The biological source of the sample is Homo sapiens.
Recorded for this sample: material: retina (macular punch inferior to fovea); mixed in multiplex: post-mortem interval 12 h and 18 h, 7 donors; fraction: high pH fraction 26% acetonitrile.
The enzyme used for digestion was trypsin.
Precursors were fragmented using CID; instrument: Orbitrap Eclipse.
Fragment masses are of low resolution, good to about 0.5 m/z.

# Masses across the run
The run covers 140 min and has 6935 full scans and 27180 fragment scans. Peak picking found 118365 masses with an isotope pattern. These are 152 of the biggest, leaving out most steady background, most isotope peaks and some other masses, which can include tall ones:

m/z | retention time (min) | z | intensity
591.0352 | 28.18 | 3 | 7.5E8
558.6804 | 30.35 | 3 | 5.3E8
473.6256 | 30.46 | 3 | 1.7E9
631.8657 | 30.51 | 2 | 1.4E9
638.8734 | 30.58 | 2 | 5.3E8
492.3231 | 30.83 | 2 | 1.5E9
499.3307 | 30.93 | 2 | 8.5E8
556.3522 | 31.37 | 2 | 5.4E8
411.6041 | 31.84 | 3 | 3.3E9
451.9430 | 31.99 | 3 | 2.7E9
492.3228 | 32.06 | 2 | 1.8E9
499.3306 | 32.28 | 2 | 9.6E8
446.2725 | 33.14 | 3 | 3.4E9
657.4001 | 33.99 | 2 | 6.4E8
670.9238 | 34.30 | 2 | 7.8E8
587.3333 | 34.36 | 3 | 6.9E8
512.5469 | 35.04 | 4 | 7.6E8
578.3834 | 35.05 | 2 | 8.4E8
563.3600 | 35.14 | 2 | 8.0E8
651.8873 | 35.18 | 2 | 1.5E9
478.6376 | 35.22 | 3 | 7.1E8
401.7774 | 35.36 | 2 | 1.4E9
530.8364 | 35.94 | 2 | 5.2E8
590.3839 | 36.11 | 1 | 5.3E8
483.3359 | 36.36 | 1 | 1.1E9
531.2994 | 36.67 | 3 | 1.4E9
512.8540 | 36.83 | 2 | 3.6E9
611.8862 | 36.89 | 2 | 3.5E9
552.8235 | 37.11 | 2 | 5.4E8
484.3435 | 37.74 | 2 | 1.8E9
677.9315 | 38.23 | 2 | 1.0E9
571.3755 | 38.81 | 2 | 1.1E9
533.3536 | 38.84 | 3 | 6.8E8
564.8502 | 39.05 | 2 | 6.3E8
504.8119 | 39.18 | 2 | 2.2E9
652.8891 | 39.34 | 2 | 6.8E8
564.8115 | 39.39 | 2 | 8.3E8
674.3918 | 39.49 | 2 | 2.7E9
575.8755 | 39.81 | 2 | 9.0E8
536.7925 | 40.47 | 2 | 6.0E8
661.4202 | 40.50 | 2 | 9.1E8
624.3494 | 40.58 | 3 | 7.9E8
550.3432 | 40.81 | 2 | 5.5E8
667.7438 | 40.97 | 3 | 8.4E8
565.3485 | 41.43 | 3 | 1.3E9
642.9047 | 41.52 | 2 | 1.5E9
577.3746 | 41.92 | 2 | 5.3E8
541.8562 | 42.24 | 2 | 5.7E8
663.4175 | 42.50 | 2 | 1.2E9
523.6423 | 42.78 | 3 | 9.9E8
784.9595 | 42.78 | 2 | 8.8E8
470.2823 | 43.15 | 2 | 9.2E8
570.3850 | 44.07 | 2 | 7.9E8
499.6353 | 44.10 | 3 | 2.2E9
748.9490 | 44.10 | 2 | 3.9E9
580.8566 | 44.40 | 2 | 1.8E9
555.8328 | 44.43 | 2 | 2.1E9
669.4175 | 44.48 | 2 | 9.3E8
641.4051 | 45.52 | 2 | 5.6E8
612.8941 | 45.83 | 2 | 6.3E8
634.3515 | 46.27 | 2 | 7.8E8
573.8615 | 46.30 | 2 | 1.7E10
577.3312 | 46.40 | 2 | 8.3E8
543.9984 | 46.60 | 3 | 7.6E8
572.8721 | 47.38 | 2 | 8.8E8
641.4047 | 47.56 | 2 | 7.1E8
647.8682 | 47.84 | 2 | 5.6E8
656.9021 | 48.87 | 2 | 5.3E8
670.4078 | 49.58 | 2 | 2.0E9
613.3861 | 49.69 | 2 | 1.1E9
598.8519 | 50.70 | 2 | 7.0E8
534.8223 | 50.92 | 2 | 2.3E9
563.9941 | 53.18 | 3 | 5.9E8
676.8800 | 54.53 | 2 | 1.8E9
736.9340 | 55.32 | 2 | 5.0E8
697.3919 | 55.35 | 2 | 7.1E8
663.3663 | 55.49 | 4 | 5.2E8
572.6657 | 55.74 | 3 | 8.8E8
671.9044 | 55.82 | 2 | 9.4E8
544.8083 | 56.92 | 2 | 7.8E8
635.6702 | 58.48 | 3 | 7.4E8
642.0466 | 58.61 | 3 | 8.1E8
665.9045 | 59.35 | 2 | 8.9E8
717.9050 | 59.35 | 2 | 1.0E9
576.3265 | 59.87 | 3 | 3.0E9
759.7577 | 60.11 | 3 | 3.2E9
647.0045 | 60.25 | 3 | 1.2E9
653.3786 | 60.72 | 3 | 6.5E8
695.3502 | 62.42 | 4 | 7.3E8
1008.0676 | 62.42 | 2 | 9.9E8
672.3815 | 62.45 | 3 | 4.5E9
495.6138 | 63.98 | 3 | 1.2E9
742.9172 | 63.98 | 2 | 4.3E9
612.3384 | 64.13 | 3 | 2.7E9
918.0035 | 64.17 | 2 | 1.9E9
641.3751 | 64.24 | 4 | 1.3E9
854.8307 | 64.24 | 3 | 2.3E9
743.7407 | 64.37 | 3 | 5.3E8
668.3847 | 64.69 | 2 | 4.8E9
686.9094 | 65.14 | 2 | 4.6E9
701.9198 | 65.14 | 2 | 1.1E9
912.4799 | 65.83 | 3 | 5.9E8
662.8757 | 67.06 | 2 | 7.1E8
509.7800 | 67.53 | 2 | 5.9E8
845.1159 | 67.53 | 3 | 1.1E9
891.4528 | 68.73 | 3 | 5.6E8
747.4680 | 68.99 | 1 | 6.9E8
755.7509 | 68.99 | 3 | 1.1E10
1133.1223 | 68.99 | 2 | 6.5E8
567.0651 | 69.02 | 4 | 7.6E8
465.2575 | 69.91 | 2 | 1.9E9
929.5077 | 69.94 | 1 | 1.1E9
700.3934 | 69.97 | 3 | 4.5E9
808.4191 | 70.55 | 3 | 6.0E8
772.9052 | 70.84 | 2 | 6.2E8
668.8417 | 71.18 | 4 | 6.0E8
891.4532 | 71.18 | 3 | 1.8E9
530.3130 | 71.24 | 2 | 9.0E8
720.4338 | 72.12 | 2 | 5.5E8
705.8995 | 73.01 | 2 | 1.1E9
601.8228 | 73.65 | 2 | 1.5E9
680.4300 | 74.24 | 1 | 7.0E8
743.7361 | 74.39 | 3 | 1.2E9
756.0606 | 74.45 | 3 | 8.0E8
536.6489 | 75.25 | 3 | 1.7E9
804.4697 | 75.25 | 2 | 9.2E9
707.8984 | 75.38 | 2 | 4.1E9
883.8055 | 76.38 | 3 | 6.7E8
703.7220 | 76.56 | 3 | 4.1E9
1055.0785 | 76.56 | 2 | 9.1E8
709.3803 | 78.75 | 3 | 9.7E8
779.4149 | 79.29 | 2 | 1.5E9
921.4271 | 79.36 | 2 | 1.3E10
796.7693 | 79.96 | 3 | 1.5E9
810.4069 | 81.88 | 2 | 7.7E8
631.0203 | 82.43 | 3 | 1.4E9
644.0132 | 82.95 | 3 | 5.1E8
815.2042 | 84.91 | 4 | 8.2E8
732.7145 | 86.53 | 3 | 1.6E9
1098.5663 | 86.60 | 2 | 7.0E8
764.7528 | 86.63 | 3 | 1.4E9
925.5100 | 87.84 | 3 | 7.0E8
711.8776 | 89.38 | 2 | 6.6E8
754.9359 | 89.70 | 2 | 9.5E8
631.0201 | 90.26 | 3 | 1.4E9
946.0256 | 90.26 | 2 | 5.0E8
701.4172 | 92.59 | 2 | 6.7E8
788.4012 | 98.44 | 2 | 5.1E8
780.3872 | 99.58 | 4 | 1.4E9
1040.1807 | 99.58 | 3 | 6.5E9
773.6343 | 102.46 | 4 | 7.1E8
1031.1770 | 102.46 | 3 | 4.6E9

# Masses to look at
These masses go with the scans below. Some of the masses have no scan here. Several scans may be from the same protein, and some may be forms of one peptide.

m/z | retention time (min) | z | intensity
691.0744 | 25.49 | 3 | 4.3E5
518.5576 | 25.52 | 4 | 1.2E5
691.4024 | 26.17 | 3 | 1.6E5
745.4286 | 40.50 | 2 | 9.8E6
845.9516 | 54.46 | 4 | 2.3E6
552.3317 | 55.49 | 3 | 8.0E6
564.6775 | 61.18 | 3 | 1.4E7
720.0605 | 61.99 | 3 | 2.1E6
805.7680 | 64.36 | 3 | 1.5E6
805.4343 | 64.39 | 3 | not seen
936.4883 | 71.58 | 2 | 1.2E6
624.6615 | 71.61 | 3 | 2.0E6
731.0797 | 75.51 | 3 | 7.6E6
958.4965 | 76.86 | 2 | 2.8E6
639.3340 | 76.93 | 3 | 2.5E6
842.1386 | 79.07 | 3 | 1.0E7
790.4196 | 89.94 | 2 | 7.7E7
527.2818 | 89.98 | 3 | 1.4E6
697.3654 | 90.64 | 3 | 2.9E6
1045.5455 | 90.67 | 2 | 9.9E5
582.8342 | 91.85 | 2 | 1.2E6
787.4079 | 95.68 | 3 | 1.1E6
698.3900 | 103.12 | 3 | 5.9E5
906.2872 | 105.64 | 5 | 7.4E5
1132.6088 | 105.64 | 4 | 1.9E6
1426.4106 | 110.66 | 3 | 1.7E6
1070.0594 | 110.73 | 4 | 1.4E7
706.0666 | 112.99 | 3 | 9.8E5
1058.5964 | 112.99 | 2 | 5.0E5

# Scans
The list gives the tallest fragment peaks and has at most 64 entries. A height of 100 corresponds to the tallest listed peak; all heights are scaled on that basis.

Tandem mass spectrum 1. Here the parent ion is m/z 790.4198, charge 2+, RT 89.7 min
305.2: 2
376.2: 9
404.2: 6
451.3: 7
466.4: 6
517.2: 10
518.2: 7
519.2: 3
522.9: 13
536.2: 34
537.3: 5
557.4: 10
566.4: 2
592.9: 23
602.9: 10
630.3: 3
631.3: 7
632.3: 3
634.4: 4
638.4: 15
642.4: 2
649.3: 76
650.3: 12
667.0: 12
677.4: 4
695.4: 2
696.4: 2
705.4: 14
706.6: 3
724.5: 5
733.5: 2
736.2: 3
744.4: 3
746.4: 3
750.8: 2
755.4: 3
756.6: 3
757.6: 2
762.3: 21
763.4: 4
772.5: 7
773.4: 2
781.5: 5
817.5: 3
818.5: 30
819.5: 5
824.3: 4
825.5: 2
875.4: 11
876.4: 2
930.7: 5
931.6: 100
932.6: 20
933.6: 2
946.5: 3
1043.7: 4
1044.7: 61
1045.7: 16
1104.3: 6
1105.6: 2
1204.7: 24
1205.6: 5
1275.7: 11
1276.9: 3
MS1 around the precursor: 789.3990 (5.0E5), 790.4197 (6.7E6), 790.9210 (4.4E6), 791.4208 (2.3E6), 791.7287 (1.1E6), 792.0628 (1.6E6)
Match: (tmtpro)-TDLALILC(cam)AGDN
Confidence: 99%
Not ruled out: -
Source protein: Calbindin (CALB1, P05937)
Matched peaks:
y3+ 305.2
y4+ 376.2
y5+ 536.2
y6+ 649.3
y7+ 762.3
y8+ 875.4
y9+ 946.5
b3+ 634.4
b4+ 705.4
b5+ 818.5
b6+ 931.6
b7+ 1044.7
b8+ 1204.7
b9+ 1275.7
y6-H2O+ 631.3
y7-H2O+ 744.4
a4+ 677.4
precursor-H2O++ 781.5
y5+ 13C 537.3
y6+ 13C 650.3
b4+ 13C 706.6
y7+ 13C 763.4
b5+ 13C 819.5
y8+ 13C 876.4
b6+ 13C 932.6
b7+ 13C 1045.7
b8+ 13C 1205.6
b9+ 13C 1276.9

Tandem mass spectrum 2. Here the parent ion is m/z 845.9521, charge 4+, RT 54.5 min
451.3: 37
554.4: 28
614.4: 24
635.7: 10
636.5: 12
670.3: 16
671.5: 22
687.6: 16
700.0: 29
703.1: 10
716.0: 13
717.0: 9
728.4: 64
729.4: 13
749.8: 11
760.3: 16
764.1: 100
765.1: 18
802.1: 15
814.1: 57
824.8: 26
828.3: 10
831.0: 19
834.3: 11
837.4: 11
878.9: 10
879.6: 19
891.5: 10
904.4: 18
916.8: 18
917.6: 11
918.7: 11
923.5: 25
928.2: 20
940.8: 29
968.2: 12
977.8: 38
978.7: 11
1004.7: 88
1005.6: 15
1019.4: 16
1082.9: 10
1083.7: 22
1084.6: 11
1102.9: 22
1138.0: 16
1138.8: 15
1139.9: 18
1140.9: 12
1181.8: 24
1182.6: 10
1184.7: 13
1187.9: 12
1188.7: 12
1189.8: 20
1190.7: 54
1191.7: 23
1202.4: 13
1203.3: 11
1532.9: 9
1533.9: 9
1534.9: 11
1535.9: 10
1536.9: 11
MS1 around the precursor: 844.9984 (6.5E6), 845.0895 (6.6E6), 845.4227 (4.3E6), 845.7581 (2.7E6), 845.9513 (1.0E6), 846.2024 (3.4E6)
Match: (tmtpro)-HIPTSAPVYQQPQQQPVAQSYGGYK(tmtpro)
Confidence: 99%
Not ruled out: -
Source protein: LIM and SH3 domain protein 1 (LASP1, Q14847)
Matched peaks:
y1+ 451.3
y2+ 614.4
y3+ 671.5
y4+ 728.4
y5+ 891.5
y10++ 687.6
y13++ 879.6
y14++ 928.2
b10++ 700.0
b11++ 764.1
b14++ 940.8
b15++ 1004.7
b17++ 1102.9
b19++ 1202.4
b18++ or y17++ 1138.0
y4+ 13C 729.4

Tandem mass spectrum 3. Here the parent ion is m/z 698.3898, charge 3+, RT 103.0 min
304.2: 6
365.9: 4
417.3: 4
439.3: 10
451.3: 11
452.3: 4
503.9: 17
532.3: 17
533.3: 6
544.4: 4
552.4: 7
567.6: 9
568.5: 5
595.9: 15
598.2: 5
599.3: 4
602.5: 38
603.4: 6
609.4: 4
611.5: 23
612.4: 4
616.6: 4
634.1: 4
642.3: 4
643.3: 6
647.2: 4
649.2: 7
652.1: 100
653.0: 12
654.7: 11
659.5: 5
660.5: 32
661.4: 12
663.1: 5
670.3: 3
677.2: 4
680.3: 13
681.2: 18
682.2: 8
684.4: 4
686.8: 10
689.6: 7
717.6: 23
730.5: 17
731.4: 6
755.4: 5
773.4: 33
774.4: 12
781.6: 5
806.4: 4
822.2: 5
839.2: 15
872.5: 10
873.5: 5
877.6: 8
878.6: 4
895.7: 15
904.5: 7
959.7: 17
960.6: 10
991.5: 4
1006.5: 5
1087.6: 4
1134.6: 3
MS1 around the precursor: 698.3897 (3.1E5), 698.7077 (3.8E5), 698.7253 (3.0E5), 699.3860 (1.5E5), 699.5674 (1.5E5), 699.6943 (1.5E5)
Match: (tmtpro)-VAALAFEQSVLQDLER
Confidence: 99%
Not ruled out: -
Source protein: Ras-related protein Rab-36 (RAB36, O95755)
Matched peaks:
y2+ 304.2
y3+ 417.3
y4+ 532.3
y5+ 660.5
y6+ 773.4
y7+ 872.5
y9+ 1087.6
y9++ 544.4
b4+ 659.5
b5+ 730.5
b6+ 877.6
b6++ 439.3
b7++ 503.9
b8+ 1134.6
b9++ 611.5
b11++ 717.6
b12++ 781.6
b13++ 839.2
b14++ 895.7
y5-NH3+ 643.3
y6-H2O+ 755.4
b9-H2O++ 602.5
b10-H2O++ 652.1
y4+ 13C 533.3
y5+ 13C 661.4
b5+ 13C 731.4
y7+ 13C 873.5
b6+ 13C 878.6

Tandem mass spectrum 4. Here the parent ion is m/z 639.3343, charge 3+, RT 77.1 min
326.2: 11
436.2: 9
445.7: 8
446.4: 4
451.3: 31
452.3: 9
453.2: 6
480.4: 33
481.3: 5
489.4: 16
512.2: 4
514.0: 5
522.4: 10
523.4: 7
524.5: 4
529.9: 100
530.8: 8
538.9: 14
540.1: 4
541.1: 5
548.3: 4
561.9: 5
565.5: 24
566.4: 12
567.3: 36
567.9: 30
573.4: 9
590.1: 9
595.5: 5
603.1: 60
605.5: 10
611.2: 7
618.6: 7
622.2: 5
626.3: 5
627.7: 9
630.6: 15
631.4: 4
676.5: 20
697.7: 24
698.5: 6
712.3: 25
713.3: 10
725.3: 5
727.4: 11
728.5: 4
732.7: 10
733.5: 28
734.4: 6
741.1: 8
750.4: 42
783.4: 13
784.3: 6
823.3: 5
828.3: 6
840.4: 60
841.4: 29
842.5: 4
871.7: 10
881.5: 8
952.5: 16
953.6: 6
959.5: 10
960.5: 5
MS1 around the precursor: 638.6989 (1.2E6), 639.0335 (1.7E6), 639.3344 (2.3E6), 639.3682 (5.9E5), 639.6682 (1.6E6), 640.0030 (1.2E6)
Match: (tmtpro)-DPPIYSVGAFENFR
Confidence: 99%
Not ruled out: -
Source protein: RNA-binding protein 12B (RBM12B, Q8IXT5)
Matched peaks:
y3+ 436.2
y5+ 712.3
y6+ 783.4
y7+ 840.4
y9++ 514.0
b4+ 727.4
b7++ 538.9
b8++ 567.3
b9++ 603.1
b10++ 676.5
b11++ 741.1
b13++ 871.7
y4-NH3+ 548.3
y7-NH3+ 823.3
b6-H2O+ 959.5
b7-H2O++ 529.9
a2+ or b6++ 489.4
y5+ 13C 713.3
b4+ 13C 728.5
y6+ 13C 784.3
y7+ 13C 841.4
b6-H2O+ 13C 960.5

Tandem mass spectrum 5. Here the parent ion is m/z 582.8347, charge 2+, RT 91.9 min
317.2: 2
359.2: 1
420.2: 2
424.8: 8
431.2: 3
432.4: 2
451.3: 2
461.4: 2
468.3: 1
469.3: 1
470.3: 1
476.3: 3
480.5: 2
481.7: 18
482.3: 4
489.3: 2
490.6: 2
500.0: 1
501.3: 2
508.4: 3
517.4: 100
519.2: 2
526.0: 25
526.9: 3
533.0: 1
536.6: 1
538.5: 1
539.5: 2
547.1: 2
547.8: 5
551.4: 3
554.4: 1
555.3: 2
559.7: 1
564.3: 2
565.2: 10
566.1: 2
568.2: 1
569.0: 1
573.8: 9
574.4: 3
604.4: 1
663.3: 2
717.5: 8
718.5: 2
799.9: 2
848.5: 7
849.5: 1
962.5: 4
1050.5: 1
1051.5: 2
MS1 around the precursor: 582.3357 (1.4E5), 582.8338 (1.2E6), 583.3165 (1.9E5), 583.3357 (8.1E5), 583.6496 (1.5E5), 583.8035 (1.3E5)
Match: (tmtpro)-AIDLMNAL
Confidence: 85%
Not ruled out: -
Source protein: Spermatid perinuclear RNA-binding protein (STRBP, Q96SI9)
Matched peaks:
b4+ 717.5
b5+ 848.5
b6+ 962.5
y4-NH3+ 431.2
precursor-H2O++ 573.8
b4+ 13C 718.5
b5+ 13C 849.5

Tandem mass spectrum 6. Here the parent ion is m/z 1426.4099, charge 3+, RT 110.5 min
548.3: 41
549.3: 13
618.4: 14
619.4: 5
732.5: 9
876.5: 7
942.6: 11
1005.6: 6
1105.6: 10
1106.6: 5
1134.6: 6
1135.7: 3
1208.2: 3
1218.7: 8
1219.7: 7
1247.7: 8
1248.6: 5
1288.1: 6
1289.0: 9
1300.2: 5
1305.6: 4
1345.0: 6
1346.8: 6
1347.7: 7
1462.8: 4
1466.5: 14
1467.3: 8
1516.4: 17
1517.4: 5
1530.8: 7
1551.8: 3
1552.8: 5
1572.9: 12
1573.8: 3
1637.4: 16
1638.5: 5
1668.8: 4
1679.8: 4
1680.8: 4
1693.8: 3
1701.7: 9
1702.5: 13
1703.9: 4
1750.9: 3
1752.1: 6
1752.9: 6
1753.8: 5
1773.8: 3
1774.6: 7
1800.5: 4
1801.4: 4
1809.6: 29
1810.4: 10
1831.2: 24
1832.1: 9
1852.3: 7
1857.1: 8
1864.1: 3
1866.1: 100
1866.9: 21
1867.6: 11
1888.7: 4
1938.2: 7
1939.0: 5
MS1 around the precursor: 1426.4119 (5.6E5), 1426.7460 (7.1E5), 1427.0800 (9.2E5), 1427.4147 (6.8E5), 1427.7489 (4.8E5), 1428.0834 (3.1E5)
Match: (tmtpro)-VVDNPIYLSDMGAALTGAESHELQDVLEETNIPK(tmtpro)
Confidence: 99%
Not ruled out: -
Source protein: Lon protease homolog, mitochondrial (LONP1, P36776)
Matched peaks:
y2+ 548.3
y5+ 876.5
y6+ 1005.6
y7+ 1134.6
y8+ 1247.7
y9+ 1346.8
b3+ 618.4
b4+ 732.5
b6+ 942.6
b7+ 1105.6
b8+ 1218.7
b11+ 1551.8
b13+ 1679.8
b14+ 1750.9
b15+ 1864.1
b22++ 1288.1
b25++ 1466.5
b29++ 1701.7
b30++ 1752.1
y2+ 13C 549.3
b3+ 13C 619.4
b7+ 13C 1106.6
y7+ 13C 1135.7
b8+ 13C 1219.7
y8+ 13C 1248.6
b13+ 13C 1680.8

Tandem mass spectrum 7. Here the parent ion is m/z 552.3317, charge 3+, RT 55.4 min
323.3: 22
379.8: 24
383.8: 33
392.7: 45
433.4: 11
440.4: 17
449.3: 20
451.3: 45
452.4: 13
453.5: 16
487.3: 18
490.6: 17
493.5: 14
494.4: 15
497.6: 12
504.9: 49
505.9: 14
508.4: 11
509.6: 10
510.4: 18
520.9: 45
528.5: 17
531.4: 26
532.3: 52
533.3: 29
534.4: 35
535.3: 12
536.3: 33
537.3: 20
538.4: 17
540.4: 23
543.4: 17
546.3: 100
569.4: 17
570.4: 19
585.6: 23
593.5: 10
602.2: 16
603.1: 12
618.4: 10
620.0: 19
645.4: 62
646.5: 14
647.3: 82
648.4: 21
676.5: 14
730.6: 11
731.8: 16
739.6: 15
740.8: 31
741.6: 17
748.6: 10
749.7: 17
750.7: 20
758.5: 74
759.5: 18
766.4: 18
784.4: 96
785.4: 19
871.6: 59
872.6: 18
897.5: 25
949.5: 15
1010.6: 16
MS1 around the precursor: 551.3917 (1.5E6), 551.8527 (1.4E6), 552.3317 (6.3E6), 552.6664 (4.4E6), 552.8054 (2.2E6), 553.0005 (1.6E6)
Match: (tmtpro)-QVILLHTELER
Confidence: 99%
Not ruled out: -
Source protein: Dephospho-CoA kinase domain-containing protein (DCAKD, Q8WVC6)
Matched peaks:
y4+ 546.3
y5+ 647.3
y6+ 784.4
y6++ 392.7
y7+ 897.5
y7++ 449.3
y8+ 1010.6
b1+ 433.4
b2+ 532.3
b3+ 645.4
b4+ 758.5
b5+ 871.6
b6++ 504.9
b8++ 620.0
b9++ 676.5
b10++ 740.8
b3+ 13C 646.5
y5+ 13C 648.4
b4+ 13C 759.5
y6+ 13C 785.4
b5+ 13C 872.6

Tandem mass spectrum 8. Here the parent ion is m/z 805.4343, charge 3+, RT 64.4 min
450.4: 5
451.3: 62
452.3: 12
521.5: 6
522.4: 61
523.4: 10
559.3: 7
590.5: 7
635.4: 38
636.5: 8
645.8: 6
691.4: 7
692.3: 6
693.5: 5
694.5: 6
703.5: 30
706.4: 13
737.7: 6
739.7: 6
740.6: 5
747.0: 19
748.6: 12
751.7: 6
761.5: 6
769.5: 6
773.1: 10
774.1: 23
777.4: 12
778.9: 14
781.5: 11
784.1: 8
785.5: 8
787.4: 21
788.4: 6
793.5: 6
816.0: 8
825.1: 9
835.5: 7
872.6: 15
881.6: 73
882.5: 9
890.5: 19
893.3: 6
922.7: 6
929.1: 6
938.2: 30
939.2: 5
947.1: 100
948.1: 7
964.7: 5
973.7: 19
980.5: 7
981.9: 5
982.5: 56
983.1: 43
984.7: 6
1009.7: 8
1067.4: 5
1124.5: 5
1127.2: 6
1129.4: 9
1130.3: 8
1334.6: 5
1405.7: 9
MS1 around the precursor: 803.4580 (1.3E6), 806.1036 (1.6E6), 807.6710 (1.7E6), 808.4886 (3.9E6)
Match: (tmtpro)-AEDADSSSGPLASSSLLAK(tmtpro)
Confidence: 99%
Not ruled out: -
Source protein: DNA excision repair protein ERCC-6 (ERCC6, Q03468)
Matched peaks:
y1+ 451.3
y2+ 522.4
y3+ 635.4
y4+ 748.6
y5+ 835.5
y6+ 922.7
y7+ 1009.7
y13++ 761.5
b4+ 691.4
b6+ 893.3
b7+ 980.5
b8+ 1067.4
b9+ 1124.5
b11+ 1334.6
b12+ 1405.7
b12++ 703.5
b13++ 747.0
b16++ 890.5
b17++ 947.1
b18++ 982.5
b12-H2O++ 694.5
b14-H2O++ 781.5
b15-H2O++ 825.1
b16-H2O++ 881.6
b17-H2O++ 938.2
b18-H2O++ 973.7
y1+ 13C 452.3
y2+ 13C 523.4
y3+ 13C 636.5

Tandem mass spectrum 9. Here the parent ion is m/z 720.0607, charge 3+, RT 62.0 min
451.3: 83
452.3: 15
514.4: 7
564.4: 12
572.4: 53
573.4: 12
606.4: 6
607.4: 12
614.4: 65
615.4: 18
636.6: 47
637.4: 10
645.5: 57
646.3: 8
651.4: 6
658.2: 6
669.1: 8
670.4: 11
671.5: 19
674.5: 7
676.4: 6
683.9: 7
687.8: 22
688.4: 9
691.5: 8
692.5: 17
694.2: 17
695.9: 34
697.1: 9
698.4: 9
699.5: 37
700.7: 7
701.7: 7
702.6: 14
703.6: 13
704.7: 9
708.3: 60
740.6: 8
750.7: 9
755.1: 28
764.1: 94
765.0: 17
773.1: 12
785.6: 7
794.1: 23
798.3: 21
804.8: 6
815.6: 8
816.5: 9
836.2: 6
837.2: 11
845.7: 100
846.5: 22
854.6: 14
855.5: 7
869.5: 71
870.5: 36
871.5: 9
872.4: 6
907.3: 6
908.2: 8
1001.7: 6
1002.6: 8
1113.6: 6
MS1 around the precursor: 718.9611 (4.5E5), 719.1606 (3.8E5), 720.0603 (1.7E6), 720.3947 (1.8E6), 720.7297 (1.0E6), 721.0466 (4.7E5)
Match: (tmtpro)-APVPAEPFDNTTYK(tmtpro)
Confidence: 99%
Not ruled out: -
Source protein: NADH dehydrogenase [ubiquinone] flavoprotein 3, mitochondrial (NDUFV3, P56181)
Matched peaks:
y1+ 451.3
y2+ 614.4
y4+ 816.5
y8++ 645.5
y11++ 794.1
b3+ 572.4
b5+ 740.6
b6+ 869.5
b8+ 1113.6
b12++ 773.1
b13++ 854.6
y3-NH3+ 698.4
b4-H2O+ 651.4
b12-H2O++ 764.1
b13-H2O++ 845.7
y1+ 13C 452.3
b3+ 13C 573.4
y2+ 13C 615.4
b6+ 13C 870.5

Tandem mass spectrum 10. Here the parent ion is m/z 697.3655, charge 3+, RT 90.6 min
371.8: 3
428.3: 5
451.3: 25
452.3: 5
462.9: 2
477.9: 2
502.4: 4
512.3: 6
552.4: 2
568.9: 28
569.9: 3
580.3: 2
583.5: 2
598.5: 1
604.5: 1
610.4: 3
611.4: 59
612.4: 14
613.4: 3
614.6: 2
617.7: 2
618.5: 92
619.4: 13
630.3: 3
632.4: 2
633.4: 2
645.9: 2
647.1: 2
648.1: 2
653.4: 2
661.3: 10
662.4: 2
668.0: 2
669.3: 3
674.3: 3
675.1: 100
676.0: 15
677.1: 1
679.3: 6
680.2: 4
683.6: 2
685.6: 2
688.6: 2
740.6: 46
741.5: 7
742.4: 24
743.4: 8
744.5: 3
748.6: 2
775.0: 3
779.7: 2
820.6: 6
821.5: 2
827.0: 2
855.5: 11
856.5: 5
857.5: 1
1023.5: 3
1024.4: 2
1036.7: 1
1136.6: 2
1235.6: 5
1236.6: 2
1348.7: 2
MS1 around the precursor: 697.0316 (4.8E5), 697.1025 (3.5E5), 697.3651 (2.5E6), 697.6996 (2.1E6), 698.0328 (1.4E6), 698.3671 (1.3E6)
Match: (tmtpro)-DDMDLELVLMC(cam)K(tmtpro)
Confidence: 99%
Not ruled out: -
Source protein: Spermatid perinuclear RNA-binding protein (STRBP, Q96SI9)
Matched peaks:
y1+ 451.3
y2+ 611.4
y3+ 742.4
y3++ 371.8
y4+ 855.5
y4++ 428.3
b6+ 1023.5
b6++ 512.3
b7+ 1136.6
b7++ 568.9
b8+ 1235.6
b8++ 618.5
b9+ 1348.7
b9++ 675.1
b10++ 740.6
b11++ 820.6
y11-H2O++ 827.0
y1+ 13C 452.3
y2+ 13C 612.4
y3+ 13C 743.4
y4+ 13C 856.5
b6+ 13C 1024.4
b8+ 13C 1236.6

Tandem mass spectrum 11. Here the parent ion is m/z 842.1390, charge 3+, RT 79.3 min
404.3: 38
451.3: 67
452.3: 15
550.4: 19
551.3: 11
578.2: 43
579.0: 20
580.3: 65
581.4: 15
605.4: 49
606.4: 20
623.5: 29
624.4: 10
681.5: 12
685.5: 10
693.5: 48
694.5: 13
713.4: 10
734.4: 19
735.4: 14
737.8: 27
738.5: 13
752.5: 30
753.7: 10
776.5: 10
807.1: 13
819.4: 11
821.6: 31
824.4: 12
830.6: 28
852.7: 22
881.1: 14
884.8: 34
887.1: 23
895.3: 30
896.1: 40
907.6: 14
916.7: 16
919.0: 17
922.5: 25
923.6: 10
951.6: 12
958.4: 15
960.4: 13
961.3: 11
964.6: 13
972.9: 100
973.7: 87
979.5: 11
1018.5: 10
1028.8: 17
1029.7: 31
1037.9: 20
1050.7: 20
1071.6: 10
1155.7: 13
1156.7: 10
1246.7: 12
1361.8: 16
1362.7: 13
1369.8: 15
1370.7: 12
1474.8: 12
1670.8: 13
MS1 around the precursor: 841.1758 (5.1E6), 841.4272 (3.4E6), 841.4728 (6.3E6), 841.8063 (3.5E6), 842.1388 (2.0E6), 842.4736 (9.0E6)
Match: (tmtpro)-VPETSSLDLDIQTQLEK(tmtpro)
Confidence: 99%
Not ruled out: -
Source protein: PEX5-related protein (PEX5L, Q8IYB4)
Matched peaks:
y1+ 451.3
y2+ 580.3
y3+ 693.5
y4+ 821.6
y5+ 922.5
y6+ 1050.7
b1+ 404.3
b7+ 1018.5
b9+ 1246.7
b10+ 1361.8
b10++ 681.5
b11+ 1474.8
b11++ 737.8
b13++ 852.7
b14++ 916.7
b15++ 972.9
b16++ 1037.9
b4-H2O+ 713.4
b14-H2O++ 907.6
y1+ 13C 452.3
y2+ 13C 581.4
y3+ 13C 694.5
y5+ 13C 923.6
b10+ 13C 1362.7

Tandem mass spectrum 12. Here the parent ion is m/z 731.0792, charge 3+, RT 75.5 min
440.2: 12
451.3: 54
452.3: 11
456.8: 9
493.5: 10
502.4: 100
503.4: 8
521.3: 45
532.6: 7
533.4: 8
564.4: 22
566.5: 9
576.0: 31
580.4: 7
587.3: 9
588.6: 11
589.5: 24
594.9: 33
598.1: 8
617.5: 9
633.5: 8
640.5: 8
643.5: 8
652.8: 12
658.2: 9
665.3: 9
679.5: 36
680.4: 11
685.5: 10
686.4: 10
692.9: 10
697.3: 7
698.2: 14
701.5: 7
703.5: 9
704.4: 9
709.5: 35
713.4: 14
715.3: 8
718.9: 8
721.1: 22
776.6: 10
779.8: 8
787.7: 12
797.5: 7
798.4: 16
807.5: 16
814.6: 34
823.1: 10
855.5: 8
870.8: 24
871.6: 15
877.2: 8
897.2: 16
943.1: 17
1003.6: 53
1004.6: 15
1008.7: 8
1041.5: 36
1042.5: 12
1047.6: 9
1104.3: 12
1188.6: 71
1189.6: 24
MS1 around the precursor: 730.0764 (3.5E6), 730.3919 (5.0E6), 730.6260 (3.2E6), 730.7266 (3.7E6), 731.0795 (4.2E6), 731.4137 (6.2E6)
Match: (tmtpro)-PGPELGGEFPVQDLK(tmtpro)
Confidence: 99%
Not ruled out: -
Source protein: MAP kinase-activating death domain protein (MADD, Q8WXG6)
Matched peaks:
y1+ 451.3
y2+ 564.4
y3+ 679.5
y4+ 807.5
y6+ 1003.6
y6++ 502.4
y7++ 576.0
y8++ 640.5
y10++ 697.3
b4+ 685.5
b5+ 798.4
b6+ 855.5
b7++ 456.8
b8+ 1041.5
b8++ 521.3
b9+ 1188.6
b9++ 594.9
b10++ 643.5
b11++ 692.9
b13++ 814.6
y1+ 13C 452.3
y3+ 13C 680.4
y6+ 13C 1004.6
b8+ 13C 1042.5
b9+ 13C 1189.6

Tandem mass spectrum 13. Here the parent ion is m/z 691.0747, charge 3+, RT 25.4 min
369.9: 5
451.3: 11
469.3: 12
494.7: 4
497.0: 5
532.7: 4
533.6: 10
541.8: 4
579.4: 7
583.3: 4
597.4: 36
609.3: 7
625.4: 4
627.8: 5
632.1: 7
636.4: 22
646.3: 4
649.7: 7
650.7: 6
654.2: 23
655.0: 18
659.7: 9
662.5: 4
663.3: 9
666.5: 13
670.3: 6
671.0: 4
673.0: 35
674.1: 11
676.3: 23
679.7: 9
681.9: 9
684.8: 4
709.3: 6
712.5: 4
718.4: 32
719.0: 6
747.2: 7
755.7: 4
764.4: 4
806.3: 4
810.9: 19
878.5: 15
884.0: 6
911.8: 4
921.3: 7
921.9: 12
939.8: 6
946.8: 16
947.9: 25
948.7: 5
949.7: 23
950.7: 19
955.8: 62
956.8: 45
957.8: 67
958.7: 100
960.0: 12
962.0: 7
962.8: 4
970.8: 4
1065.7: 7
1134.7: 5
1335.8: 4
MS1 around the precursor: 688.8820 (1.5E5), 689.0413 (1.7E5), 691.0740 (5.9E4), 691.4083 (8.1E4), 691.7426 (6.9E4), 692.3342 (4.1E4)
Match: (tmtpro)-K(tmtpro)AEGAQNQGQK(tmtpro)
Confidence: 99%
Not ruled out: -
Source protein: Ribosome-binding protein 1 (RRBP1, Q9P2E9)
Matched peaks:
y1+ 451.3
y2+ 579.4
y3+ 636.4
y4+ 764.4
y5+ 878.5
y8+ 1134.7
b3++ 469.3
b5+ 1065.7
b5++ 533.6
b6++ 597.4
b7++ 654.2
b8++ 718.4
b10++ 810.9

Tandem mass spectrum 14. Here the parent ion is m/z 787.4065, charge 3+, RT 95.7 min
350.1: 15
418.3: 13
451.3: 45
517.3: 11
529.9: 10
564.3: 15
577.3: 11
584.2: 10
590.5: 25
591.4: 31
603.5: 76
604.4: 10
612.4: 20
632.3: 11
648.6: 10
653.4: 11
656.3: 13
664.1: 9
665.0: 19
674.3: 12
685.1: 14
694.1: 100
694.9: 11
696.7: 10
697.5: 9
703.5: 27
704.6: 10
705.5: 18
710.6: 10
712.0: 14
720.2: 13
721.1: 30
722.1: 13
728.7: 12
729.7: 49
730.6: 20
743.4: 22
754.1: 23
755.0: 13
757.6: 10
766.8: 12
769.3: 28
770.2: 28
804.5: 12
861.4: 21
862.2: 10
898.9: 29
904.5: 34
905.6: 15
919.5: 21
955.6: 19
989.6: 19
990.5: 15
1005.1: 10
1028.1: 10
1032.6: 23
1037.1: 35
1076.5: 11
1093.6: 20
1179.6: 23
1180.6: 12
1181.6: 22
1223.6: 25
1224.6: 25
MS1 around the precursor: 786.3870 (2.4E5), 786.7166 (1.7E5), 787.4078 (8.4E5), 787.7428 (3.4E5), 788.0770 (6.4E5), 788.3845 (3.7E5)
Match: (tmtpro)-LDVATDN(deam)FFQNPELYIR
Confidence: 85%
Not ruled out: -
Source protein: DCN1-like protein 1 (DCUN1D1, Q96GG9)
Matched peaks:
y3+ 451.3
y4+ 564.3
y7+ 904.5
y8+ 1032.6
y9+ 1179.6
y9++ 590.5
y10++ 664.1
y11++ 721.1
b1+ 418.3
b3+ 632.3
b4+ 703.5
b5+ 804.5
b6+ 919.5
b8+ 1181.6
b8++ 591.4
b9++ 665.0
b13++ 898.9
b14++ 955.6
b15++ 1037.1
b16++ 1093.6
b4+ 13C 704.6
y7+ 13C 905.6
y9+ 13C 1180.6

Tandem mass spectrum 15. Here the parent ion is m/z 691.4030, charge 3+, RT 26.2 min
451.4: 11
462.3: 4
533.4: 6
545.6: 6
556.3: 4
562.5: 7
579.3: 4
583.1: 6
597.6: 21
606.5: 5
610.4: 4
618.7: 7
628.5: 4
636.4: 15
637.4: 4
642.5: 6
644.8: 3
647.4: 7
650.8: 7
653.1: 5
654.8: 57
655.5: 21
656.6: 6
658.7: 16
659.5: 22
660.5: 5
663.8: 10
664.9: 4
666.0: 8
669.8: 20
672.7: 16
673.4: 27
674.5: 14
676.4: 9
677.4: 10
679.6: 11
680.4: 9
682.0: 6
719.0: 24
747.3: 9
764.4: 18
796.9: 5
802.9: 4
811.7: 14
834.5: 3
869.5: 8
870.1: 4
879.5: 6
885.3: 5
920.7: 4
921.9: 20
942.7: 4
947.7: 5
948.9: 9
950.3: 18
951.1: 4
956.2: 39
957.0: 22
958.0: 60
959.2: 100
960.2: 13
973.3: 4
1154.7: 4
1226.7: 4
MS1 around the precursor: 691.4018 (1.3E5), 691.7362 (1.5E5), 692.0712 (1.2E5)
Relative to scan 13, the neutral mass is about 0.98 Da heavier. The peaks in common include scan 13's b5++, b6++, y1+, y2+, y3+ and y4+.
Match: (tmtpro)-K(tmtpro)AEGAQN(deam)QGQK(tmtpro)
Confidence: 98%
Not ruled out: -
Source protein: Ribosome-binding protein 1 (RRBP1, Q9P2E9)
Matched peaks:
y1+ 451.4
y2+ 579.3
y3+ 636.4
y4+ 764.4
y5+ 879.5
b5++ 533.4
b6++ 597.6
b7++ 654.8
b8++ 719.0
b10++ 811.7
y10-H2O++ 659.5
b9++ or y4-NH3+ 747.3
y3+ 13C 637.4

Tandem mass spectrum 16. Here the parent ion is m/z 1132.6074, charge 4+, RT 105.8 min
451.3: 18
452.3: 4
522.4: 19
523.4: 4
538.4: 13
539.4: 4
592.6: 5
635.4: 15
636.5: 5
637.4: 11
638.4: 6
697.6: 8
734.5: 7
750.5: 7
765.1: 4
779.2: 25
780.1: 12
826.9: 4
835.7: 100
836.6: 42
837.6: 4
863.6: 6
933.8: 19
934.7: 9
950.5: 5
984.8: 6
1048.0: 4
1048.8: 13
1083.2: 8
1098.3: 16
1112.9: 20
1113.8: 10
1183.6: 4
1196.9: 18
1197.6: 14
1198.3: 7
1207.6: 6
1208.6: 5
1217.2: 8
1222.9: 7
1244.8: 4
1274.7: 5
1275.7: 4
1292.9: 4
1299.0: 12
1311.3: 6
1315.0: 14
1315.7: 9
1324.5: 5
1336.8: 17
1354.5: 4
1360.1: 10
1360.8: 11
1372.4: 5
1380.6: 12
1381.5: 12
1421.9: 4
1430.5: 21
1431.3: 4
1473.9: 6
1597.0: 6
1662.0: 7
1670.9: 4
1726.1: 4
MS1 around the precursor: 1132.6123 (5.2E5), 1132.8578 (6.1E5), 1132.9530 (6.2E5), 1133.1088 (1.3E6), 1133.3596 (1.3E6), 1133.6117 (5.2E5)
Match: (tmtpro)-LTLLHN(deam)GEPLYIPVTQEPAPMTEDLLEEQSEVLAK(tmtpro)
Confidence: 85%
Not ruled out: -
Source protein: Rab3 GTPase-activating protein catalytic subunit (RAB3GAP1, Q15042)
Matched peaks:
y1+ 451.3
y2+ 522.4
y3+ 635.4
y4+ 734.5
y5+ 863.6
y6+ 950.5
y8+ 1207.6
y9+ 1336.8
y19++ 1217.2
b8+ 1183.6
b8++ 592.6
b10++ 697.6
b11++ 779.2
b12++ 835.7
b14++ 933.8
b17++ 1112.9
b19++ 1196.9
y22-H2O++ 1372.4
y1+ 13C 452.3
y2+ 13C 523.4
y3+ 13C 636.5
y8+ 13C 1208.6

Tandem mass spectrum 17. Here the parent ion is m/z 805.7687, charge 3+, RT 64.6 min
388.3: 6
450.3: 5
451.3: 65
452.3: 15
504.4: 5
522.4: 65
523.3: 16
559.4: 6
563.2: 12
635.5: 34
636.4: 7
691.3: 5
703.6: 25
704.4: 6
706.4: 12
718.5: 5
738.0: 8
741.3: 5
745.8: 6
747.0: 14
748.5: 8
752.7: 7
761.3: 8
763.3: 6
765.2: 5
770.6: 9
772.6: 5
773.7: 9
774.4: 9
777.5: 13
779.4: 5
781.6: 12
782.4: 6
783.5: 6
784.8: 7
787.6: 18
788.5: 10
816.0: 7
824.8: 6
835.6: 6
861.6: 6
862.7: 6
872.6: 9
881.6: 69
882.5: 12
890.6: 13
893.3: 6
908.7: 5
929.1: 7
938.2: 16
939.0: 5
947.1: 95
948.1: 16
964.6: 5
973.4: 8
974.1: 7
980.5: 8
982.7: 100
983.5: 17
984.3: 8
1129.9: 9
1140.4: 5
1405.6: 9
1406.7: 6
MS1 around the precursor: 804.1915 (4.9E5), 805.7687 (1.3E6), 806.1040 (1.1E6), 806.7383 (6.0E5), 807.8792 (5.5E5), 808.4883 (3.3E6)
Match: (tmtpro)-AEDADSSSGPLASSSLLAK(tmtpro) isolated at M+1
Confidence: 99%
Not ruled out: -
Source protein: DNA excision repair protein ERCC-6 (ERCC6, Q03468)
Matched peaks:
y1+ 451.3
y2+ 522.4
y3+ 635.5
y4+ 748.5
y5+ 835.6
y13++ 761.3
b4+ 691.3
b6+ 893.3
b7+ 980.5
b9++ 563.2
b12+ 1405.6
b12++ 703.6
b13++ 747.0
b16++ 890.6
b17++ 947.1
b18++ 982.7
y2-H2O+ 504.4
b13-H2O++ 738.0
b14-H2O++ 781.6
b16-H2O++ 881.6
b17-H2O++ 938.2
y1+ 13C 452.3
y2+ 13C 523.3
y3+ 13C 636.4
b12+ 13C 1406.7

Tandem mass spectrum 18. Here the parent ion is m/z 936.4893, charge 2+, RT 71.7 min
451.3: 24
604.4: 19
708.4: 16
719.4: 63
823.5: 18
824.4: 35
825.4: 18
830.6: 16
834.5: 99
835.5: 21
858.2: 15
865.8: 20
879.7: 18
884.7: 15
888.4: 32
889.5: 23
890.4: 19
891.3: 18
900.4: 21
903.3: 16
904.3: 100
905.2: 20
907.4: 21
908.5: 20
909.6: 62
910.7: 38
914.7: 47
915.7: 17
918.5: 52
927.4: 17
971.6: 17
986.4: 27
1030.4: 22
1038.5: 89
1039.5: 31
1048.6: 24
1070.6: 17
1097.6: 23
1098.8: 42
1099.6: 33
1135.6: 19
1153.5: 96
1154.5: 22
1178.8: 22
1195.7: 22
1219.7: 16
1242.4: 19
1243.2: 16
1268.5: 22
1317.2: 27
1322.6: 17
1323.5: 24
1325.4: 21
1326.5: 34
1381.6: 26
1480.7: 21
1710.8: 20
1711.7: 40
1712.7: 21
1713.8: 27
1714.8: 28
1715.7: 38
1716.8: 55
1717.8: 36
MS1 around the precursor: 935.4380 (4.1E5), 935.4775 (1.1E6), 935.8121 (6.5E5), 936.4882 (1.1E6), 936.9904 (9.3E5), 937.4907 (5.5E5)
Match: (tmtpro)-SVLDDLTSC(cam)TTSLR
Confidence: 99%
Not ruled out: -
Source protein: DNA excision repair protein ERCC-6 (ERCC6, Q03468)
Matched peaks:
y7+ 824.4
y9+ 1038.5
y10+ 1153.5
y11+ 1268.5
y12+ 1381.6
y13+ 1480.7
b3+ 604.4
b4+ 719.4
b5+ 834.5
b7+ 1048.6
b8+ 1135.6
precursor-H2O++ 927.4
y7+ 13C 825.4
b5+ 13C 835.5
y9+ 13C 1039.5
y10+ 13C 1154.5

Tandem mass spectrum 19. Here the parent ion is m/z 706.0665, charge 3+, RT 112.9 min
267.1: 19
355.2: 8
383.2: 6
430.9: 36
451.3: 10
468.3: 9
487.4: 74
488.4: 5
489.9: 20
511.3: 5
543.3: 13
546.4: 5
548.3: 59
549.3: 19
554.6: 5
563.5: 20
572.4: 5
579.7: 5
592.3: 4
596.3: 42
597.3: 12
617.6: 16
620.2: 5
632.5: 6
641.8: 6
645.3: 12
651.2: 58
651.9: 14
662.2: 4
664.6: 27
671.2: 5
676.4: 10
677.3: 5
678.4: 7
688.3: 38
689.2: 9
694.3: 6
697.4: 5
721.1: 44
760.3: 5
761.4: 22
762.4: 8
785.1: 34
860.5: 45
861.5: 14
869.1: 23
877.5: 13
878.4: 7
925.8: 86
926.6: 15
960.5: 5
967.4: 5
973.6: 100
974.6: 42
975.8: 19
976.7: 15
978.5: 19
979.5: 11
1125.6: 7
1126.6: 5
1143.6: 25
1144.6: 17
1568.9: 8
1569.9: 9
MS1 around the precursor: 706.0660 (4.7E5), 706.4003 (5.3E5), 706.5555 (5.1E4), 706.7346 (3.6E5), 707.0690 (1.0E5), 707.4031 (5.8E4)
Match: (tmtpro)-VDIEVLPQELQPALTF
Confidence: 99%
Not ruled out: -
Source protein: MAP kinase-activating death domain protein (MADD, Q8WXG6)
Matched peaks:
y2+ 267.1
y4+ 451.3
y5+ 548.3
y6+ 676.4
y10+ 1143.6
b3+ 632.5
b4+ 761.4
b5+ 860.5
b5++ 430.9
b6+ 973.6
b6++ 487.4
b9++ 664.6
b10++ 721.1
b11+ 1568.9
b11++ 785.1
b13++ 869.1
b14++ 925.8
y10-H2O+ 1125.6
y5+ 13C 549.3
y6+ 13C 677.3
b4+ 13C 762.4
b5+ 13C 861.5
b6+ 13C 974.6
y10-H2O+ 13C 1126.6
y10+ 13C 1144.6
b11+ 13C 1569.9

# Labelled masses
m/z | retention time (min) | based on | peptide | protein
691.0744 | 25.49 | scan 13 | (tmtpro)-K(tmtpro)AEGAQNQGQK(tmtpro) | RRBP1
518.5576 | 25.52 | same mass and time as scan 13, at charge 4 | (tmtpro)-K(tmtpro)AEGAQNQGQK(tmtpro) | RRBP1
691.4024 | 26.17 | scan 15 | (tmtpro)-K(tmtpro)AEGAQN(deam)QGQK(tmtpro) | RRBP1
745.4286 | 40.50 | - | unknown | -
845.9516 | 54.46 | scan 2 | (tmtpro)-HIPTSAPVYQQPQQQPVAQSYGGYK(tmtpro) | LASP1
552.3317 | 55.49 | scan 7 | (tmtpro)-QVILLHTELER | DCAKD
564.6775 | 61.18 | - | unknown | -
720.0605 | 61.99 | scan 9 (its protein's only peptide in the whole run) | (tmtpro)-APVPAEPFDNTTYK(tmtpro) | NDUFV3 (rests on one peptide)
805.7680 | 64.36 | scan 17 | (tmtpro)-AEDADSSSGPLASSSLLAK(tmtpro) isolated at M+1 | ERCC6
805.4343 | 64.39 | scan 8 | (tmtpro)-AEDADSSSGPLASSSLLAK(tmtpro) | ERCC6
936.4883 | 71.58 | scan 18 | (tmtpro)-SVLDDLTSC(cam)TTSLR | ERCC6
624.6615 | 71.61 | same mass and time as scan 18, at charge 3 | (tmtpro)-SVLDDLTSC(cam)TTSLR | ERCC6
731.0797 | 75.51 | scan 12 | (tmtpro)-PGPELGGEFPVQDLK(tmtpro) | MADD
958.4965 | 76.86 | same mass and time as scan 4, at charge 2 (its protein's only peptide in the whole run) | (tmtpro)-DPPIYSVGAFENFR | RBM12B (rests on one peptide)
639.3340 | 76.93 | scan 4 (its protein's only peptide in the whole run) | (tmtpro)-DPPIYSVGAFENFR | RBM12B (rests on one peptide)
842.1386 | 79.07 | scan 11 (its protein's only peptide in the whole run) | (tmtpro)-VPETSSLDLDIQTQLEK(tmtpro) | PEX5L (rests on one peptide)
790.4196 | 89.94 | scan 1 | (tmtpro)-TDLALILC(cam)AGDN | CALB1
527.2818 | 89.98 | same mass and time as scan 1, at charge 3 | (tmtpro)-TDLALILC(cam)AGDN | CALB1
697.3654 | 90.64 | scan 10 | (tmtpro)-DDMDLELVLMC(cam)K(tmtpro) | STRBP
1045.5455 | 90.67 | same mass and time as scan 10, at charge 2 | (tmtpro)-DDMDLELVLMC(cam)K(tmtpro) | STRBP
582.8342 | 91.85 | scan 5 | (tmtpro)-AIDLMNAL | STRBP
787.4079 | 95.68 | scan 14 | (tmtpro)-LDVATDN(deam)FFQNPELYIR | DCUN1D1
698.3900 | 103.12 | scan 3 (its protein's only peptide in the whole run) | (tmtpro)-VAALAFEQSVLQDLER | RAB36 (rests on one peptide)
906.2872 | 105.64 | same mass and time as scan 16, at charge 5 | (tmtpro)-LTLLHN(deam)GEPLYIPVTQEPAPMTEDLLEEQSEVLAK(tmtpro) | RAB3GAP1
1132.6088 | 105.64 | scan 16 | (tmtpro)-LTLLHN(deam)GEPLYIPVTQEPAPMTEDLLEEQSEVLAK(tmtpro) | RAB3GAP1
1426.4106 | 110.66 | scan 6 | (tmtpro)-VVDNPIYLSDMGAALTGAESHELQDVLEETNIPK(tmtpro) | LONP1
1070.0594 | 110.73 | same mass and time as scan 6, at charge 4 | (tmtpro)-VVDNPIYLSDMGAALTGAESHELQDVLEETNIPK(tmtpro) | LONP1
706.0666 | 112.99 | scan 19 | (tmtpro)-VDIEVLPQELQPALTF | MADD
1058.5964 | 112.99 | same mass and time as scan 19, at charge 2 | (tmtpro)-VDIEVLPQELQPALTF | MADD

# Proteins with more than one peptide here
- Scans 5 and 10: 2 peptides of Spermatid perinuclear RNA-binding protein (STRBP, Q96SI9). These scans cover residues 99-110 and 385-392 of its 672 residues.
- Scans 8, 17 and 18: 2 peptides of DNA excision repair protein ERCC-6 (ERCC6, Q03468). These scans cover residues 135-148 and 1374-1392 of its 1493 residues.
- Scans 12 and 19: 2 peptides of MAP kinase-activating death domain protein (MADD, Q8WXG6). These scans cover residues 267-282 and 1538-1552 of its 1647 residues.